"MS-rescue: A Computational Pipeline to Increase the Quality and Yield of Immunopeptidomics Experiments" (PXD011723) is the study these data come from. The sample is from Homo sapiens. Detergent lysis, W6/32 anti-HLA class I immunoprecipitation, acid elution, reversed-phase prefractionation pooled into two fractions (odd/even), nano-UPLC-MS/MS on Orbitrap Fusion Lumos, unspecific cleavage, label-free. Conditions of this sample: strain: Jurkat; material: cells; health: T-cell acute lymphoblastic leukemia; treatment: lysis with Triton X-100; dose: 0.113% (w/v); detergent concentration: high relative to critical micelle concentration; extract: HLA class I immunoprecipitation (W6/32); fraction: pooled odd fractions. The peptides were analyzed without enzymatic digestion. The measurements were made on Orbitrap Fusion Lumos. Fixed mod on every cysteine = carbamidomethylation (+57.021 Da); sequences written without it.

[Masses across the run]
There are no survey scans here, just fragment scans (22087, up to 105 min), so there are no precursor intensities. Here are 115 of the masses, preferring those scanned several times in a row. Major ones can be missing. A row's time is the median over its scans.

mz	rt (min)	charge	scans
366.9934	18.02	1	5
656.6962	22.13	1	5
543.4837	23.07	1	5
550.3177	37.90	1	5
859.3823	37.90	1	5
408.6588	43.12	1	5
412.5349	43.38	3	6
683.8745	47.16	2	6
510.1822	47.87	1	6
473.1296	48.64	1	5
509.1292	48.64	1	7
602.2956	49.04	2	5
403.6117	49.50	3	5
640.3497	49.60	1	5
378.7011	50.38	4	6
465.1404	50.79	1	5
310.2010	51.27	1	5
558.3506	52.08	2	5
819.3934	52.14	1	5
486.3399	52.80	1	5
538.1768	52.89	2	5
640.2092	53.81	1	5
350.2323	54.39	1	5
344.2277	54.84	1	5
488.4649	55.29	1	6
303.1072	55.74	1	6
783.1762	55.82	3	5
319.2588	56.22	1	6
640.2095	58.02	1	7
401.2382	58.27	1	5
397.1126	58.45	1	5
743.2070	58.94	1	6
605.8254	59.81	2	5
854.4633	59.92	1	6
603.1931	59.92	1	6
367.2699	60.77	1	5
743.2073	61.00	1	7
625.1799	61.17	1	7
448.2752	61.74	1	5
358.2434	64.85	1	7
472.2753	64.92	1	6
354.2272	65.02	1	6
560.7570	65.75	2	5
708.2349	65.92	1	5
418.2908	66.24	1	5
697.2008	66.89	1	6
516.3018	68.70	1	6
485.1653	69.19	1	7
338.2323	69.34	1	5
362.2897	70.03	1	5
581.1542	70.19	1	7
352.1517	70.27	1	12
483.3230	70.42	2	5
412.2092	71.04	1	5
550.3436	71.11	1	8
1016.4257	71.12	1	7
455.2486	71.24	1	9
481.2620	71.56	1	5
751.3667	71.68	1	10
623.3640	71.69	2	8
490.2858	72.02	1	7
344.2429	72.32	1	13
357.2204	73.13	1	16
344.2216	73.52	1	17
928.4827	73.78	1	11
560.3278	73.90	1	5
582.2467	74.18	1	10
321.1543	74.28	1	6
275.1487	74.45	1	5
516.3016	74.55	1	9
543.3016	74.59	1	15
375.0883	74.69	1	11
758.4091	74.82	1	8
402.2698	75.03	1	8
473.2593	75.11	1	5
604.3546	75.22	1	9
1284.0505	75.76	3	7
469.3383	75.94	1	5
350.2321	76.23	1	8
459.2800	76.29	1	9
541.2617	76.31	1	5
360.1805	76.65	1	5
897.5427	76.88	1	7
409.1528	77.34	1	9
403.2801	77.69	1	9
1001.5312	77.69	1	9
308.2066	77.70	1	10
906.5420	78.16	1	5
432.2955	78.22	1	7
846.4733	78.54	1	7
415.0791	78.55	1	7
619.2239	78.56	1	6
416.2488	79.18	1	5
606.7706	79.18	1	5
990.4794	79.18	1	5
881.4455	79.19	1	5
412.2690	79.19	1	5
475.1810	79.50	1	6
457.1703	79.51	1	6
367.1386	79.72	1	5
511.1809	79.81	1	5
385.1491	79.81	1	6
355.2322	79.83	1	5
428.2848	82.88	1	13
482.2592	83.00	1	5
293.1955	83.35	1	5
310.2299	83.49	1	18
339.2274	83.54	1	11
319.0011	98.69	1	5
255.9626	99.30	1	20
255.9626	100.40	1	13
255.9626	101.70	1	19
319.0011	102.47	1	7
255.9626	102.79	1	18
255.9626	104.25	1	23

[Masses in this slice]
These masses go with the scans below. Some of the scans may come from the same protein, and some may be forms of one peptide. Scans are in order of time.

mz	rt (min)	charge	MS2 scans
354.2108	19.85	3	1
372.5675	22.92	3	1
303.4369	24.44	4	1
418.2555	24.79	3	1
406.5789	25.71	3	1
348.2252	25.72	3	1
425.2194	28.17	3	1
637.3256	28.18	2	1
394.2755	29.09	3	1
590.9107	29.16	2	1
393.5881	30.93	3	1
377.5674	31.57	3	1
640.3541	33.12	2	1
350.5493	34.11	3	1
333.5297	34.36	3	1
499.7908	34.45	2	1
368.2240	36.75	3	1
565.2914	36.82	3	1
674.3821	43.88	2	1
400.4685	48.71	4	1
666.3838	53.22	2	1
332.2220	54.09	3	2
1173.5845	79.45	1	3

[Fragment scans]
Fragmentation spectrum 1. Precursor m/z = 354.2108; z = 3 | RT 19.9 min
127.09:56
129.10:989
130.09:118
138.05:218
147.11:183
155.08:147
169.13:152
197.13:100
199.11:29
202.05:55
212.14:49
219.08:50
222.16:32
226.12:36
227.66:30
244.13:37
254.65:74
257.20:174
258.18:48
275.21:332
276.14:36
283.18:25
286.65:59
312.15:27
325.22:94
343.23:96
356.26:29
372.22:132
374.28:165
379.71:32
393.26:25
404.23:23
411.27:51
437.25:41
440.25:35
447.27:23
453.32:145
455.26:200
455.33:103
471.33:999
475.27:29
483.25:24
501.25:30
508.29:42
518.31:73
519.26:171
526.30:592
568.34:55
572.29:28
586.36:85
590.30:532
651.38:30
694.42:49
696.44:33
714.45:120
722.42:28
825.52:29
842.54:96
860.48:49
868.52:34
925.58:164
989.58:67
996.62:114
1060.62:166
Best hit: AM(ox)KKDPVKK
Probability: 99%
From: Heterogeneous nuclear ribonucleoprotein A/B (HNRNPAB, Q99729)
What each peak is:
y1-18	129.10
y1-17	130.09
y1	147.11
b2-64	155.08
b2	219.08
y2-18	257.20
y2-17	258.18
y2	275.21
b3-64	283.18
b5-18^2+	286.65
internal-DPV	312.15
internal-PVK	325.22
y3-18	356.26
internal-KKD	372.22
y3	374.28
internal-M(ox)KK	404.23
b4-64	411.27
internal-KDPV	440.25
a4	447.27
y4-18	453.32
y4	471.33
b4	475.27
internal-M(ox)KKD	519.26
b5-64	526.30
y5-18	568.34
b5-18	572.29
y5	586.36
b5	590.30
y6-18	696.44
y6	714.45
b7-64	722.42
y7-17	825.52
y7	842.54
y8-64	925.58
y8	989.58
precursor	1060.62

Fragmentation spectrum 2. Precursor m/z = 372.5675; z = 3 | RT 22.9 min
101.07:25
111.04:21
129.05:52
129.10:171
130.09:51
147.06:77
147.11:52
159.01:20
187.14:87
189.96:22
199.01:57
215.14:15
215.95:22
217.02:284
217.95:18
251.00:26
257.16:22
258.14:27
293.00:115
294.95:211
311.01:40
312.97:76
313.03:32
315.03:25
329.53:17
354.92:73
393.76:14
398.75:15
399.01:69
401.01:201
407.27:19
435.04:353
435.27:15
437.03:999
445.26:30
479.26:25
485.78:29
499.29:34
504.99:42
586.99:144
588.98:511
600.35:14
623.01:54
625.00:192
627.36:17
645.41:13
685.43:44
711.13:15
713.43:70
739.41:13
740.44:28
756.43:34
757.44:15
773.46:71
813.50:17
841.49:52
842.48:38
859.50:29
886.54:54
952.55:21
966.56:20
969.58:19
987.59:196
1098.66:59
Best hit: KTLQRTLQK
Probability: 90%
From: U4/U6 small nuclear ribonucleoprotein Prp31 (PRPF31, Q8WWY3)
What each peak is:
immonium Q	101.07
y1-18	129.10
y1-17	130.09
y1	147.11
y2-18	257.16
y2-17	258.14
y7-17^2+	435.27
y8-17^2+	485.78
y5	645.41
y6-17	756.43
y6	773.46
y7	886.54
b8-17	952.55
b8	969.58
y8	987.59

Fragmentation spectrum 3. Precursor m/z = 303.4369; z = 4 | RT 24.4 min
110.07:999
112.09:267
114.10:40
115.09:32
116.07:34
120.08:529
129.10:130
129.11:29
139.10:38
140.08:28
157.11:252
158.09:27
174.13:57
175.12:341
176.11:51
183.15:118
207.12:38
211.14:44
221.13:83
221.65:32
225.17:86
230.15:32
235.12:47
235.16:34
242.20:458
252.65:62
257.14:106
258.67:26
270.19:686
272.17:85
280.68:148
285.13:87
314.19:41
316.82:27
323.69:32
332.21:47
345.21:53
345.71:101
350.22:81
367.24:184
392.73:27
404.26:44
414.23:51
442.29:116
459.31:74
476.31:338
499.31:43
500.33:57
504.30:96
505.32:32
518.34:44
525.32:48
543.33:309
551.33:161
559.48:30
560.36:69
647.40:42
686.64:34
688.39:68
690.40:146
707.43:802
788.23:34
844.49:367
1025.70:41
Best hit: RLPHFTKRR
Probability: 99%
From: Transcription elongation factor SPT6 (SUPT6H, Q7KZ85)
What each peak is:
immonium H	110.07
immonium R-17	112.09
immonium F	120.08
a1	129.11
y1-18	157.11
y1-17	158.09
y1	175.12
internal-LP-28	183.15
internal-PH-28	207.12
internal-LP	211.14
y3-17^2+	221.65
internal-PH	235.12
a2	242.20
b4^2+	252.65
internal-HF-28	257.14
b2	270.19
y4-17^2+	272.17
y4^2+	280.68
internal-HF	285.13
y2-17	314.19
y5-18^2+	345.21
y5-17^2+	345.71
b3-17	350.22
b3	367.24
y6-17^2+	414.23
y3-17	442.29
y3	459.31
a4	476.31
b4	504.30
y4-17	543.33
y4	560.36
y5-17	690.40
y5	707.43
y6	844.49

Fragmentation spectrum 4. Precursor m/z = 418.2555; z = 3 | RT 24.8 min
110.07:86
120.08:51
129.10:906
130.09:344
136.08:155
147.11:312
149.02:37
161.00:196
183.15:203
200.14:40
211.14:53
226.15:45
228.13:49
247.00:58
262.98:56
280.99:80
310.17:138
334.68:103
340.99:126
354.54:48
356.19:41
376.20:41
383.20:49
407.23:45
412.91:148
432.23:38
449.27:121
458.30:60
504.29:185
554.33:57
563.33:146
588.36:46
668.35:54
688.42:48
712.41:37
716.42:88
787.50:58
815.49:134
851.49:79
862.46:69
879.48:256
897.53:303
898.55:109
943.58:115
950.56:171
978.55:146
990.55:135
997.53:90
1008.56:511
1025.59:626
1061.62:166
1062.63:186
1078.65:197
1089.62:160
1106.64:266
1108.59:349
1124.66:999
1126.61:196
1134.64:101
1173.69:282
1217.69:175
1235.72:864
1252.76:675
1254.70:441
Best hit: KVQGKRFVYK
Probability: 99%
From: GA-binding protein alpha chain (GABPA, Q06546)
What each peak is:
immonium F	120.08
y1-18	129.10
y1-17	130.09
immonium Y	136.08
y1	147.11
b2-17	211.14
y2	310.17
y7^2+	449.27
y5	712.41
y7	897.53
b8	943.58
y8-17	1008.56
y8	1025.59
a9	1078.65
b9-17	1089.62
b9	1106.64
y9	1124.66
precursor	1252.76

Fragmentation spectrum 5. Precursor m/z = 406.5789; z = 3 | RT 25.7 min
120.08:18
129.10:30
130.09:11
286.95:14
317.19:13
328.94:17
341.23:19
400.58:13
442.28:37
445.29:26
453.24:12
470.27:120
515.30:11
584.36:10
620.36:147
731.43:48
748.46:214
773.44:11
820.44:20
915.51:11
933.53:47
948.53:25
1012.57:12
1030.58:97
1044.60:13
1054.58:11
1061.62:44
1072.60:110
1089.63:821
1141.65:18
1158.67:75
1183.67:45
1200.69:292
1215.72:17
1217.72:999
Best hit: RLAEFRAARK
Probability: 99%
From: SAYSvFN domain-containing protein 1 (SAYSD1, Q9NPB0)
What each peak is:
immonium F	120.08
y1-18	129.10
y1-17	130.09
b3	341.23
precursor-18^3+	400.58
a4	442.28
y4	445.29
b4-17	453.24
b4	470.27
y5-17	584.36
y6-17	731.43
y6	748.46
b6	773.44
b8	915.51
y8	948.53
y9-17	1044.60
y9	1061.62
precursor	1217.72

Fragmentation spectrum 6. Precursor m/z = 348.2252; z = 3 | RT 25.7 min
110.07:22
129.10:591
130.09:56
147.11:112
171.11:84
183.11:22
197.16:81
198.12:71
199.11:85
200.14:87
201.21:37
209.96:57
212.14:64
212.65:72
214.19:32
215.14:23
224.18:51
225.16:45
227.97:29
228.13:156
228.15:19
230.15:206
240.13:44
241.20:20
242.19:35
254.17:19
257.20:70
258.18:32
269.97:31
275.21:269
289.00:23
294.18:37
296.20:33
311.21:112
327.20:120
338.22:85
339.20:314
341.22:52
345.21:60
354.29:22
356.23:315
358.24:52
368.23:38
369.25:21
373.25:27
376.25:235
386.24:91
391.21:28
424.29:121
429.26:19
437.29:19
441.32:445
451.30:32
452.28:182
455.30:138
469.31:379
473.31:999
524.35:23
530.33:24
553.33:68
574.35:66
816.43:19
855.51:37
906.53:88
Best hit: KLNITPTKK
Probability: 99%
From: Transcription elongation factor SPT6 (SUPT6H, Q7KZ85)
What each peak is:
y1-18	129.10
y1-17	130.09
y1	147.11
internal-TP-28	171.11
internal-TP	199.11
internal-LN-28	200.14
internal-TK-18	212.14
a2	214.19
internal-IT	215.14
b2-18	224.18
b2-17	225.16
internal-LN	228.13
y4-18^2+	228.15
internal-TK	230.15
b2	242.19
y2-18	257.20
y2-17	258.18
y2	275.21
internal-PTK	327.20
b3-18	338.22
b3-17	339.20
internal-LNI	341.22
b3	356.23
y3-18	358.24
y3	376.25
a4	441.32
b4-18	451.30
b4-17	452.28
y4-18	455.30
b4	469.31
y4	473.31
b5-17	553.33
y5	574.35

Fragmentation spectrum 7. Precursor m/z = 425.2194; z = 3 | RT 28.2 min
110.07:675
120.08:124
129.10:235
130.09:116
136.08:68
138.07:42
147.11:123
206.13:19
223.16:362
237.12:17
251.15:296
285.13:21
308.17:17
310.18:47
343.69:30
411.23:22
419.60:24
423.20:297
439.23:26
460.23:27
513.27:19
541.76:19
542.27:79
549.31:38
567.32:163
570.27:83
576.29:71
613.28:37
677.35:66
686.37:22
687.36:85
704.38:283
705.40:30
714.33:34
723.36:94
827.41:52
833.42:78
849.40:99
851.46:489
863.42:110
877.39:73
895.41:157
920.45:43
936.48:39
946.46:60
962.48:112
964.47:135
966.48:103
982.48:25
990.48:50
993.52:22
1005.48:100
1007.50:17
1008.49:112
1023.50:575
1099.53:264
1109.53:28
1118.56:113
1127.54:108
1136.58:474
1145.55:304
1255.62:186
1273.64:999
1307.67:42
Best hit: HLGDFHRTYK
Probability: 99%
From: Proteasome inhibitor PI31 subunit (PSMF1, Q92530)
What each peak is:
immonium H	110.07
immonium F	120.08
y1-18	129.10
y1-17	130.09
immonium Y	136.08
y1	147.11
a2	223.16
b2	251.15
internal-FH	285.13
b3	308.17
y2	310.18
y5-18^2+	343.69
y3	411.23
b4	423.20
a5	542.27
y4-18	549.31
y4	567.32
b5	570.27
y5-18	686.37
y5-17	687.36
y5	704.38
y6	851.46
b7	863.42
a8	936.48
b8-18	946.46
b8	964.47
y7	966.48
y8-18	1005.48
y8	1023.50
b9-18	1109.53
y9-18	1118.56
b9	1127.54
y9	1136.58
precursor	1273.64

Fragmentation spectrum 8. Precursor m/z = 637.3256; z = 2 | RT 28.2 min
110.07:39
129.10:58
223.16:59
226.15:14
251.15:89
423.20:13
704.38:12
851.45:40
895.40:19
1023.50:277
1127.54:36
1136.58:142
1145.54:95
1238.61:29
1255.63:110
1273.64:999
Same neutral mass as scan 7, at another charge and at about the same time. Shared peaks include that scan's b2, b4, b9, y5, y6, y8 and y9.
Best hit: HLGDFHRTYK
Probability: 99%
From: Proteasome inhibitor PI31 subunit (PSMF1, Q92530)
What each peak is:
immonium H	110.07
y1-18	129.10
a2	223.16
b2	251.15
b4	423.20
y5	704.38
y6	851.45
y8	1023.50
b9	1127.54
y9	1136.58
precursor	1273.64

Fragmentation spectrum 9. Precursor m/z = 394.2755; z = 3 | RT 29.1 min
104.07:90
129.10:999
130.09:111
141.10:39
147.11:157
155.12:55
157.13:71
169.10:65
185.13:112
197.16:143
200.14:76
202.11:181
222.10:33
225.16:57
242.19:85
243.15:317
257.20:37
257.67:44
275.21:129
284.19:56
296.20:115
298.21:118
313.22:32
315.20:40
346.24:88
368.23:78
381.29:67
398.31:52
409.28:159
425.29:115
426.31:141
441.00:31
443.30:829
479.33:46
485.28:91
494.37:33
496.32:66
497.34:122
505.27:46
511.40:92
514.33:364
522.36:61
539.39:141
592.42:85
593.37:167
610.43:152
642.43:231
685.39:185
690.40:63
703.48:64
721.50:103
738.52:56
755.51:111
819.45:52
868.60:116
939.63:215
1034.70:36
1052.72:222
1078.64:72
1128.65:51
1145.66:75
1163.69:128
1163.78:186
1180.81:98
Best hit: KLALLKAPAKK
Probability: 99%
From: Leydig cell tumor 10 kDa protein homolog (C19orf53, Q9UNZ5)
What each peak is:
y1-18	129.10
y1-17	130.09
internal-AP-28	141.10
y1	147.11
internal-LA-28	157.13
internal-AP	169.10
internal-LA	185.13
internal-KA	200.14
b2-17	225.16
b2	242.19
y2-18	257.20
y5^2+	257.67
y2	275.21
b3-17	296.20
internal-LAL	298.21
b3	313.22
y3	346.24
internal-KAPA	368.23
a4	398.31
b4-17	409.28
y4-18	425.29
b4	426.31
y4	443.30
a5	511.40
y5	514.33
b5-17	522.36
b5	539.39
y6	642.43
b7-17	721.50
b7	738.52
y7	755.51
y8	868.60
y9	939.63
b10	1034.70
y10	1052.72
precursor	1180.81

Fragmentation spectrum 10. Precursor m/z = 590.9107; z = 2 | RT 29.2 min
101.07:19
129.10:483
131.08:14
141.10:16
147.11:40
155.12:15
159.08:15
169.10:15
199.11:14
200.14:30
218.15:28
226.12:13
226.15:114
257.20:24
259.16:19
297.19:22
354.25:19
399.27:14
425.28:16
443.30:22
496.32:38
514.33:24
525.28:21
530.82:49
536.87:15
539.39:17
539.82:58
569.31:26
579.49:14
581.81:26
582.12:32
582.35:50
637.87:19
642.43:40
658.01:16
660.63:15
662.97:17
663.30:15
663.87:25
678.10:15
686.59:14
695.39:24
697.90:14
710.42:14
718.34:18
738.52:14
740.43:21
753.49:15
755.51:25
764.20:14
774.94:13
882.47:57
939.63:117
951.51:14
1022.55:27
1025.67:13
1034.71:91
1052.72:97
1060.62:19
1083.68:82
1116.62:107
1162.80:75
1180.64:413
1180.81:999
The same neutral mass as scan 9, in a different charge state and at about the same time. Shared peaks include that scan's b10, y1, y4, y5, y6, y7, y9 and y10.
Best hit: KLALLKAPAKK
Probability: 90%
From: Leydig cell tumor 10 kDa protein homolog (C19orf53, Q9UNZ5)
What each peak is:
y1-18	129.10
y1	147.11
y2-18	257.20
y4-18	425.28
y4	443.30
y5	514.33
b5	539.39
y6	642.43
b7	738.52
y7	755.51
y9	939.63
b10	1034.71
y10	1052.72
precursor	1180.81

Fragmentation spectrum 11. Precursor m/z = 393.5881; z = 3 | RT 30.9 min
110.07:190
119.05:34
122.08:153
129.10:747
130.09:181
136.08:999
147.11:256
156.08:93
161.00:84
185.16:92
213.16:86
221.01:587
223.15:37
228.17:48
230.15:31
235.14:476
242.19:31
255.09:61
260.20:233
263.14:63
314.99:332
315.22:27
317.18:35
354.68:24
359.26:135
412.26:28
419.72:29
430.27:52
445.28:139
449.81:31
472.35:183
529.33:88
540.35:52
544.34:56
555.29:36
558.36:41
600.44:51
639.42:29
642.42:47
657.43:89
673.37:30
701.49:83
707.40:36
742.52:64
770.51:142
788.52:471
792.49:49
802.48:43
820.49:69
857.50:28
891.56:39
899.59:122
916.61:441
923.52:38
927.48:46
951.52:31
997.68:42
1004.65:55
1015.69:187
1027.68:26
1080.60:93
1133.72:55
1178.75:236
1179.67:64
Best hit: YVKSTKLVLK
Probability: 99%
From: Protein FRG1 (FRG1, Q14331)
What each peak is:
y1-18	129.10
y1-17	130.09
immonium Y	136.08
y1	147.11
internal-LV-28	185.16
internal-LV	213.16
internal-VK	228.17
internal-TK	230.15
a2	235.14
y2-18	242.19
y2	260.20
b2	263.14
internal-KST	317.18
y3	359.26
internal-STKL	430.27
internal-KSTK	445.28
y8-18^2+	449.81
y4	472.35
y5	600.44
y6	701.49
b6	707.40
y7-18	770.51
y7	788.52
a7	792.49
b7-18	802.48
b7	820.49
y8-17	899.59
y8	916.61
y9-18	997.68
y9	1015.69
precursor	1178.75

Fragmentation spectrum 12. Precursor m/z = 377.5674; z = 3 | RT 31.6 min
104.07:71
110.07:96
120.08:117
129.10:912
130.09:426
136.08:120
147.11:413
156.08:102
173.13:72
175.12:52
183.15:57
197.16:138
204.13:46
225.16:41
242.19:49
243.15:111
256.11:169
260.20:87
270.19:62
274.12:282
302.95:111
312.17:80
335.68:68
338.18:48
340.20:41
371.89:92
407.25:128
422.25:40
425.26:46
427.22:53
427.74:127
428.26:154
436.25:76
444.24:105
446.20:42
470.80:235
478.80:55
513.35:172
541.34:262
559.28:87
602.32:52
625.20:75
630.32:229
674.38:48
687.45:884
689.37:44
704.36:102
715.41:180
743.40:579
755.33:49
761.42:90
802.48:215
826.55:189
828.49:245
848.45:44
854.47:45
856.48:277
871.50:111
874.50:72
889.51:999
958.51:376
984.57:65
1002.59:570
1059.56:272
Best hit: KLSDSRIALK
Probability: 99%
From: Protein FRG1 (FRG1, Q14331)
What each peak is:
y1-18	129.10
y1-17	130.09
y1	147.11
b2-17	225.16
b2	242.19
y2	260.20
b6-17^2+	335.68
precursor-17^3+	371.89
b4-17	427.22
b8-17^2+	427.74
internal-SRIA	428.26
b8^2+	436.25
b4	444.24
internal-SDSR	446.20
y6	687.45
y7	802.48
b8-17	854.47
b8	871.50
y8	889.51
b9	984.57
y9	1002.59

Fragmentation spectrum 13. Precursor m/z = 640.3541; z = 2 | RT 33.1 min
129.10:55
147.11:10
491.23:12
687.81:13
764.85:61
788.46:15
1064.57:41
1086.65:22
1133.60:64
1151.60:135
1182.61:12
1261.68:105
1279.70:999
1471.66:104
Best hit: KSFEDRVGTIK
Probability: 90%
From: Tumor protein D54 (TPD52L2, O43399)
What each peak is:
y1-18	129.10
y1	147.11
y7	788.46
y9	1064.57
b10	1133.60
y10	1151.60
precursor	1279.70

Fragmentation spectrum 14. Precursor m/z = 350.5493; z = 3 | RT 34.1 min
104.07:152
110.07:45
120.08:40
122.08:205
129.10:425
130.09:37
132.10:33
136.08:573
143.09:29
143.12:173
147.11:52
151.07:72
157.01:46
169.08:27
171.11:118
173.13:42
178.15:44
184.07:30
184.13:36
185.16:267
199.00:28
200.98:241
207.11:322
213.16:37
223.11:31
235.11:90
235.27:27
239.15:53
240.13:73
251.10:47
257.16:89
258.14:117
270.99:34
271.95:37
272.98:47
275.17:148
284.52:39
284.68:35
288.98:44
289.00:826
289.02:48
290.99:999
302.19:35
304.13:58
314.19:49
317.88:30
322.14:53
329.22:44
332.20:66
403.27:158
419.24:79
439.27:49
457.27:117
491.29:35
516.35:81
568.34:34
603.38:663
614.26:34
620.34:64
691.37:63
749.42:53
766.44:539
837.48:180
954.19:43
Best hit: IVAYSLKQK
Probability: 99%
From: Schlafen family member 5 (SLFN5, Q08AF3)
What each peak is:
y1-18	129.10
y1-17	130.09
immonium Y	136.08
y1	147.11
a2	185.16
b2	213.16
y2-18	257.16
y2-17	258.14
y2	275.17
y5^2+	302.19
internal-AYS-18	304.13
internal-AYS	322.14
internal-SLK	329.22
y3	403.27
y7^2+	419.24
internal-SLKQ	457.27
y4	516.35
y5	603.38
y6-17	749.42
y6	766.44
y7	837.48

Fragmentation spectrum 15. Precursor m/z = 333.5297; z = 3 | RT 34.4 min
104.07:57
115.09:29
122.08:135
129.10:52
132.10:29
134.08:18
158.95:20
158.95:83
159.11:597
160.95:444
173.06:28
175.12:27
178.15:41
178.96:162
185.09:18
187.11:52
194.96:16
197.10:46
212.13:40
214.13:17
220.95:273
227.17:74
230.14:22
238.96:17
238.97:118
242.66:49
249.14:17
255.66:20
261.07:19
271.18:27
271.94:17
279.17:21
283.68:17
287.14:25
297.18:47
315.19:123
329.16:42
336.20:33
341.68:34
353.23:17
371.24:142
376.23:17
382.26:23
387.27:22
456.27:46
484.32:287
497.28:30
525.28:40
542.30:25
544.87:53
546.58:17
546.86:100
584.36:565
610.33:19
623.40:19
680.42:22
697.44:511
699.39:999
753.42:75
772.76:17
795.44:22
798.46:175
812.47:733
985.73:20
Best hit: SVDGRPVRL
Probability: 99%
From: Rho-related GTP-binding protein RhoU (RHOU, Q7L0Q8)
What each peak is:
y1	132.10
a2	159.11
b2	187.11
y4^2+	242.66
y2-17	271.18
internal-DGR	329.16
internal-RPV	353.23
y3	387.27
y8^2+	456.27
y4	484.32
y5-17	623.40
y6-17	680.42
y6	697.44
y7-17	795.44
y7	812.47

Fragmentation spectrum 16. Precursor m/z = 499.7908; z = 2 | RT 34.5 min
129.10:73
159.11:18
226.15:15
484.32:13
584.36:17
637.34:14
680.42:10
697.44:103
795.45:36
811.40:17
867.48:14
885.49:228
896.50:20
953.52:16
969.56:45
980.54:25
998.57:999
Best hit: SVDGRPVRL
Probability: 90%
From: Rho-related GTP-binding protein RhoU (RHOU, Q7L0Q8)
What each peak is:
a2	159.11
y4	484.32
y6-17	680.42
y6	697.44
y7-17	795.45
b8	867.48
precursor	998.57

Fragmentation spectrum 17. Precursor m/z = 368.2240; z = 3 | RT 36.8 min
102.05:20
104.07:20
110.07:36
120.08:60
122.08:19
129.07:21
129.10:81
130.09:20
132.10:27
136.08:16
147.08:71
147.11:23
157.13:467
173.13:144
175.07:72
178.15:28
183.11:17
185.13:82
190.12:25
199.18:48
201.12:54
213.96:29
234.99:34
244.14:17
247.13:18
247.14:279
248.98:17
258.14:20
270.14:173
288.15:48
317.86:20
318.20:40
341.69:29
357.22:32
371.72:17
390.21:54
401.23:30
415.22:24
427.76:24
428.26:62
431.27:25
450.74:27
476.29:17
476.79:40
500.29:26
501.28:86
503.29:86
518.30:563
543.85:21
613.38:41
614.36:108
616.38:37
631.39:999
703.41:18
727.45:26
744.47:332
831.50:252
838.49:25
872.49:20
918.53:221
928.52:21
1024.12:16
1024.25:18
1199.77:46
Best hit: ALSSIISRQK
Probability: 99%
From: Syntaxin-8 (STX8, Q9UNK0)
What each peak is:
y1-18	129.10
y1-17	130.09
internal-SS-28	147.08
y1	147.11
a2	157.13
internal-LS-28	173.13
internal-SS	175.07
internal-LS-18	183.11
b2	185.13
internal-LS	201.12
internal-SR	244.14
y2-17	258.14
internal-LSS-18	270.14
internal-LSS	288.15
internal-ISR	357.22
y3	431.27
y4-18	500.29
y4-17	501.28
y4	518.30
y5-18	613.38
y5-17	614.36
y5	631.39
y6-17	727.45
y6	744.47
y7	831.50
y8	918.53

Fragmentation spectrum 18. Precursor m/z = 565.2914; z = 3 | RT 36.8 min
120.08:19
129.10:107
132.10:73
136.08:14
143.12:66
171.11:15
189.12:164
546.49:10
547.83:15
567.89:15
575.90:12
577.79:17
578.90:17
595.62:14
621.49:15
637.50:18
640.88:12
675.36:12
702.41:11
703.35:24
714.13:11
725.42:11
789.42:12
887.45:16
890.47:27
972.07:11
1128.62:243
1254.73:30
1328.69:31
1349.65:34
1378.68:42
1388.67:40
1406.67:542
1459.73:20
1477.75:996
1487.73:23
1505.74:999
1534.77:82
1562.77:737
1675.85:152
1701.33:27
Best hit: APRSQYTTGRGSSGVGL
Probability: 98%
From: DNA replication licensing factor MCM7 (MCM7, P33993)
What each peak is:
y1	132.10
immonium Y	136.08
y2-18	171.11
y2	189.12
y12^2+	577.79
a6	675.36
b6	703.35
y9	789.42
y10	890.47
b13	1349.65
a14	1378.68
b14-18	1388.67
b14	1406.67
a15	1477.75
b15-18	1487.73
b15	1505.74
a16	1534.77
b16	1562.77

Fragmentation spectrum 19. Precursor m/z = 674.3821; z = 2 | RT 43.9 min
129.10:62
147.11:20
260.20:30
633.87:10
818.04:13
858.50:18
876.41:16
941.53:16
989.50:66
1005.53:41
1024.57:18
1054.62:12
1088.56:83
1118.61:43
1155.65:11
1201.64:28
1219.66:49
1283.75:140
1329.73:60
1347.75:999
Best hit: KTIM(ox)EEQLVLK
Probability: 99%
From: Complex I assembly factor ACAD9, mitochondrial (ACAD9, Q9H845)
What each peak is:
y1-18	129.10
y1	147.11
y2	260.20
y7	858.50
b7	876.41
y8-64	941.53
b8	989.50
y8	1005.53
b9-64	1024.57
y9-64	1054.62
b9	1088.56
y9	1118.61
y10-64	1155.65
b10	1201.64
y10	1219.66
precursor	1347.75

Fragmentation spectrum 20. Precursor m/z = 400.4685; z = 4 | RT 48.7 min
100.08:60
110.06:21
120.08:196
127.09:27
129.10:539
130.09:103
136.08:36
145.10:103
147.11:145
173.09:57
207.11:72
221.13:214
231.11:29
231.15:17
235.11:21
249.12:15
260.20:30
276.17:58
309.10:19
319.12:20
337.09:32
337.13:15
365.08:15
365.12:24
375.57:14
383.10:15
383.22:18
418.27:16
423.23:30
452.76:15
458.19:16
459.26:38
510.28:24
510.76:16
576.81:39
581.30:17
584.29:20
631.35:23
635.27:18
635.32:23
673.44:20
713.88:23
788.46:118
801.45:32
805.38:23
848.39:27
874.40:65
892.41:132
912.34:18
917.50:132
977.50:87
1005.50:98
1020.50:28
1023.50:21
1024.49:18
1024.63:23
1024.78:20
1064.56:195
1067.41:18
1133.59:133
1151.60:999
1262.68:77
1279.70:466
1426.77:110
Compared with scan 13, this peptide measures about 319.15 Da heavier. Shared peaks include scan 13's y1, y7, y9 and y10.
Best hit: ATFKSFEDRVGTIK
Probability: 99%
From: Tumor protein D54 (TPD52L2, O43399)
What each peak is:
immonium F	120.08
y1-18	129.10
y1-17	130.09
a2	145.10
y1	147.11
b2	173.09
internal-SF-28	207.11
internal-TF-28	221.13
internal-TF-18	231.11
internal-SF	235.11
internal-TF	249.12
y2	260.20
internal-FK	276.17
y4	418.27
y8^2+	459.26
y11-18^2+	631.35
y6	673.44
y12^2+	713.88
y7	788.46
y8	917.50
y9	1064.56
y10-18	1133.59
y10	1151.60
y11-17	1262.68
y11	1279.70
y12	1426.77

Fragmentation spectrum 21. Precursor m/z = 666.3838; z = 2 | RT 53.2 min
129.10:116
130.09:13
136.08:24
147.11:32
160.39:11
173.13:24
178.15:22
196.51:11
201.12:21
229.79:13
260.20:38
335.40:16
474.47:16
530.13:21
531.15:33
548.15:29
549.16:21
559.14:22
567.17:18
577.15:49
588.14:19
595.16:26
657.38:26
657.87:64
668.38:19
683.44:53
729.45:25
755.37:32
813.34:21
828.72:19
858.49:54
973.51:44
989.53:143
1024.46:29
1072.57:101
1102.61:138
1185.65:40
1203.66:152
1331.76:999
Compared with scan 19, this peptide measures about 16.00 Da lighter. Shared peaks include that scan's y1, y2 and y7. Shifted by that mass: that scan's b8 to 973.51, b9 to 1072.57, b10 to 1185.65, y8 to 989.53, y9 to 1102.61.
Best hit: KTIMEEQLVLK
Probability: 99%
From: Complex I assembly factor ACAD9, mitochondrial (ACAD9, Q9H845)
What each peak is:
y1-18	129.10
y1-17	130.09
y1	147.11
y2	260.20
precursor-18^2+	657.38
precursor-17^2+	657.87
y6	729.45
y7	858.49
b8	973.51
y8	989.53
b9	1072.57
y9	1102.61
b10	1185.65
y10	1203.66
precursor	1331.76

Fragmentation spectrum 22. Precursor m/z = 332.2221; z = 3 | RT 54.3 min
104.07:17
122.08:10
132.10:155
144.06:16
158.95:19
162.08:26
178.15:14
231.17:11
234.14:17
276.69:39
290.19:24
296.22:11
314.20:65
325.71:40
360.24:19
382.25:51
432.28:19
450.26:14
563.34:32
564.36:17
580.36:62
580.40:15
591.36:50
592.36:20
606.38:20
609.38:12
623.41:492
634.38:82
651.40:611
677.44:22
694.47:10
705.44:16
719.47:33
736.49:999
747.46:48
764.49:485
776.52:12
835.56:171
Best hit: RPRGLALVL
Probability: 99%
From: Caspase-2 (CASP2, P42575)
What each peak is:
y1	132.10
y2	231.17
b4^2+	234.14
b8^2+	432.28
b4-17	450.26
b5-17	563.34
b5	580.36
a6	623.41
b6-17	634.38
b6	651.40
a7	736.49
b7-17	747.46
b7	764.49

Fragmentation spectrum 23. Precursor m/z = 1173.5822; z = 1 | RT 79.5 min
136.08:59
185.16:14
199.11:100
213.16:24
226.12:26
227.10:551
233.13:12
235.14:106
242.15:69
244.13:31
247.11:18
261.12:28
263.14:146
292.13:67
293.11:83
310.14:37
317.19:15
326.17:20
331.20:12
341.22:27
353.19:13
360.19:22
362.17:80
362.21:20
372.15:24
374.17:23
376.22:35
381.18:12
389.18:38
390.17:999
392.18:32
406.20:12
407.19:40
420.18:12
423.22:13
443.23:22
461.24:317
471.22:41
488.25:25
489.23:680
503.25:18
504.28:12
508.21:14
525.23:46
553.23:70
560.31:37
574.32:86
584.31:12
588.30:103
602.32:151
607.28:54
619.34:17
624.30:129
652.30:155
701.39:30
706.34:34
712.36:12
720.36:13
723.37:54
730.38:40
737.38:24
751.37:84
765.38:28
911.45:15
Best hit: VYPEYVIQY
Probability: 99%
From: Protein mono-ADP-ribosyltransferase PARP12 (PARP12, Q9H0J9)
What each peak is:
immonium Y	136.08
a2	235.14
b2	263.14
y2-18	292.13
y2	310.14
internal-VIQ	341.22
b3	360.19
internal-YPE-18	372.15
internal-EYV-18	374.17
internal-YVI	376.22
internal-YPE	390.17
internal-EYV	392.18
y3	423.22
a4	461.24
b4-18	471.22
b4	489.23
y4-18	504.28
internal-YPEY	553.23
internal-PEYVI	602.32
a5	624.30
b5	652.30
a6	723.37
internal-PEYVIQ	730.38
b6	751.37
y7	911.45

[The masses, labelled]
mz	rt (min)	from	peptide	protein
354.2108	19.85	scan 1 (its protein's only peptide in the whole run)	AM(ox)KKDPVKK	HNRNPAB (rests on one peptide)
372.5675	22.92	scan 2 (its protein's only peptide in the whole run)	KTLQRTLQK	PRPF31 (rests on one peptide)
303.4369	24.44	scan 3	RLPHFTKRR	SUPT6H
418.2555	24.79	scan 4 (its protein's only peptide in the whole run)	KVQGKRFVYK	GABPA (rests on one peptide)
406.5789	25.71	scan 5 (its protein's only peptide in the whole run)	RLAEFRAARK	SAYSD1 (rests on one peptide)
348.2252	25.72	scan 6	KLNITPTKK	SUPT6H
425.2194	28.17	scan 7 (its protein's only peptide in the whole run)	HLGDFHRTYK	PSMF1 (rests on one peptide)
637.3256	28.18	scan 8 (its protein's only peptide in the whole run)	HLGDFHRTYK	PSMF1 (rests on one peptide)
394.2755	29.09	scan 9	KLALLKAPAKK	C19orf53
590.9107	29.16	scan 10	KLALLKAPAKK	C19orf53
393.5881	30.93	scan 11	YVKSTKLVLK	FRG1
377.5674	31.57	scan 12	KLSDSRIALK	FRG1
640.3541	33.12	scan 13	KSFEDRVGTIK	TPD52L2
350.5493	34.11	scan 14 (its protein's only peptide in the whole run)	IVAYSLKQK	SLFN5 (rests on one peptide)
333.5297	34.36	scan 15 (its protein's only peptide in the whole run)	SVDGRPVRL	RHOU (rests on one peptide)
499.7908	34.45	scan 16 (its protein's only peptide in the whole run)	SVDGRPVRL	RHOU (rests on one peptide)
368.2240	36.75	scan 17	ALSSIISRQK	STX8
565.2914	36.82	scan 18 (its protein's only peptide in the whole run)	APRSQYTTGRGSSGVGL	MCM7 (rests on one peptide)
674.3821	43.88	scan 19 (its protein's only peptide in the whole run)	KTIM(ox)EEQLVLK	ACAD9 (rests on one peptide)
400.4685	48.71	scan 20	ATFKSFEDRVGTIK	TPD52L2
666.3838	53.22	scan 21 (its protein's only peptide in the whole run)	KTIMEEQLVLK	ACAD9 (rests on one peptide)
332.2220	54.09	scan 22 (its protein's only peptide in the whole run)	RPRGLALVL	CASP2 (rests on one peptide)
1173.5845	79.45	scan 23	VYPEYVIQY	PARP12

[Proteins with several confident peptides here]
- Scans 3 and 6: 2 peptides of Transcription elongation factor SPT6 (SUPT6H, Q7KZ85). These scans cover residues 615-623 and 810-818 of its 1726 residues.
- Scans 11 and 12: 2 peptides of Protein FRG1 (FRG1, Q14331). These scans cover residues 6-15 and 101-110 of its 258 residues.
- Scans 13 and 20: 2 peptides of Tumor protein D54 (TPD52L2, O43399). These scans cover residues 162-175 of its 206 residues.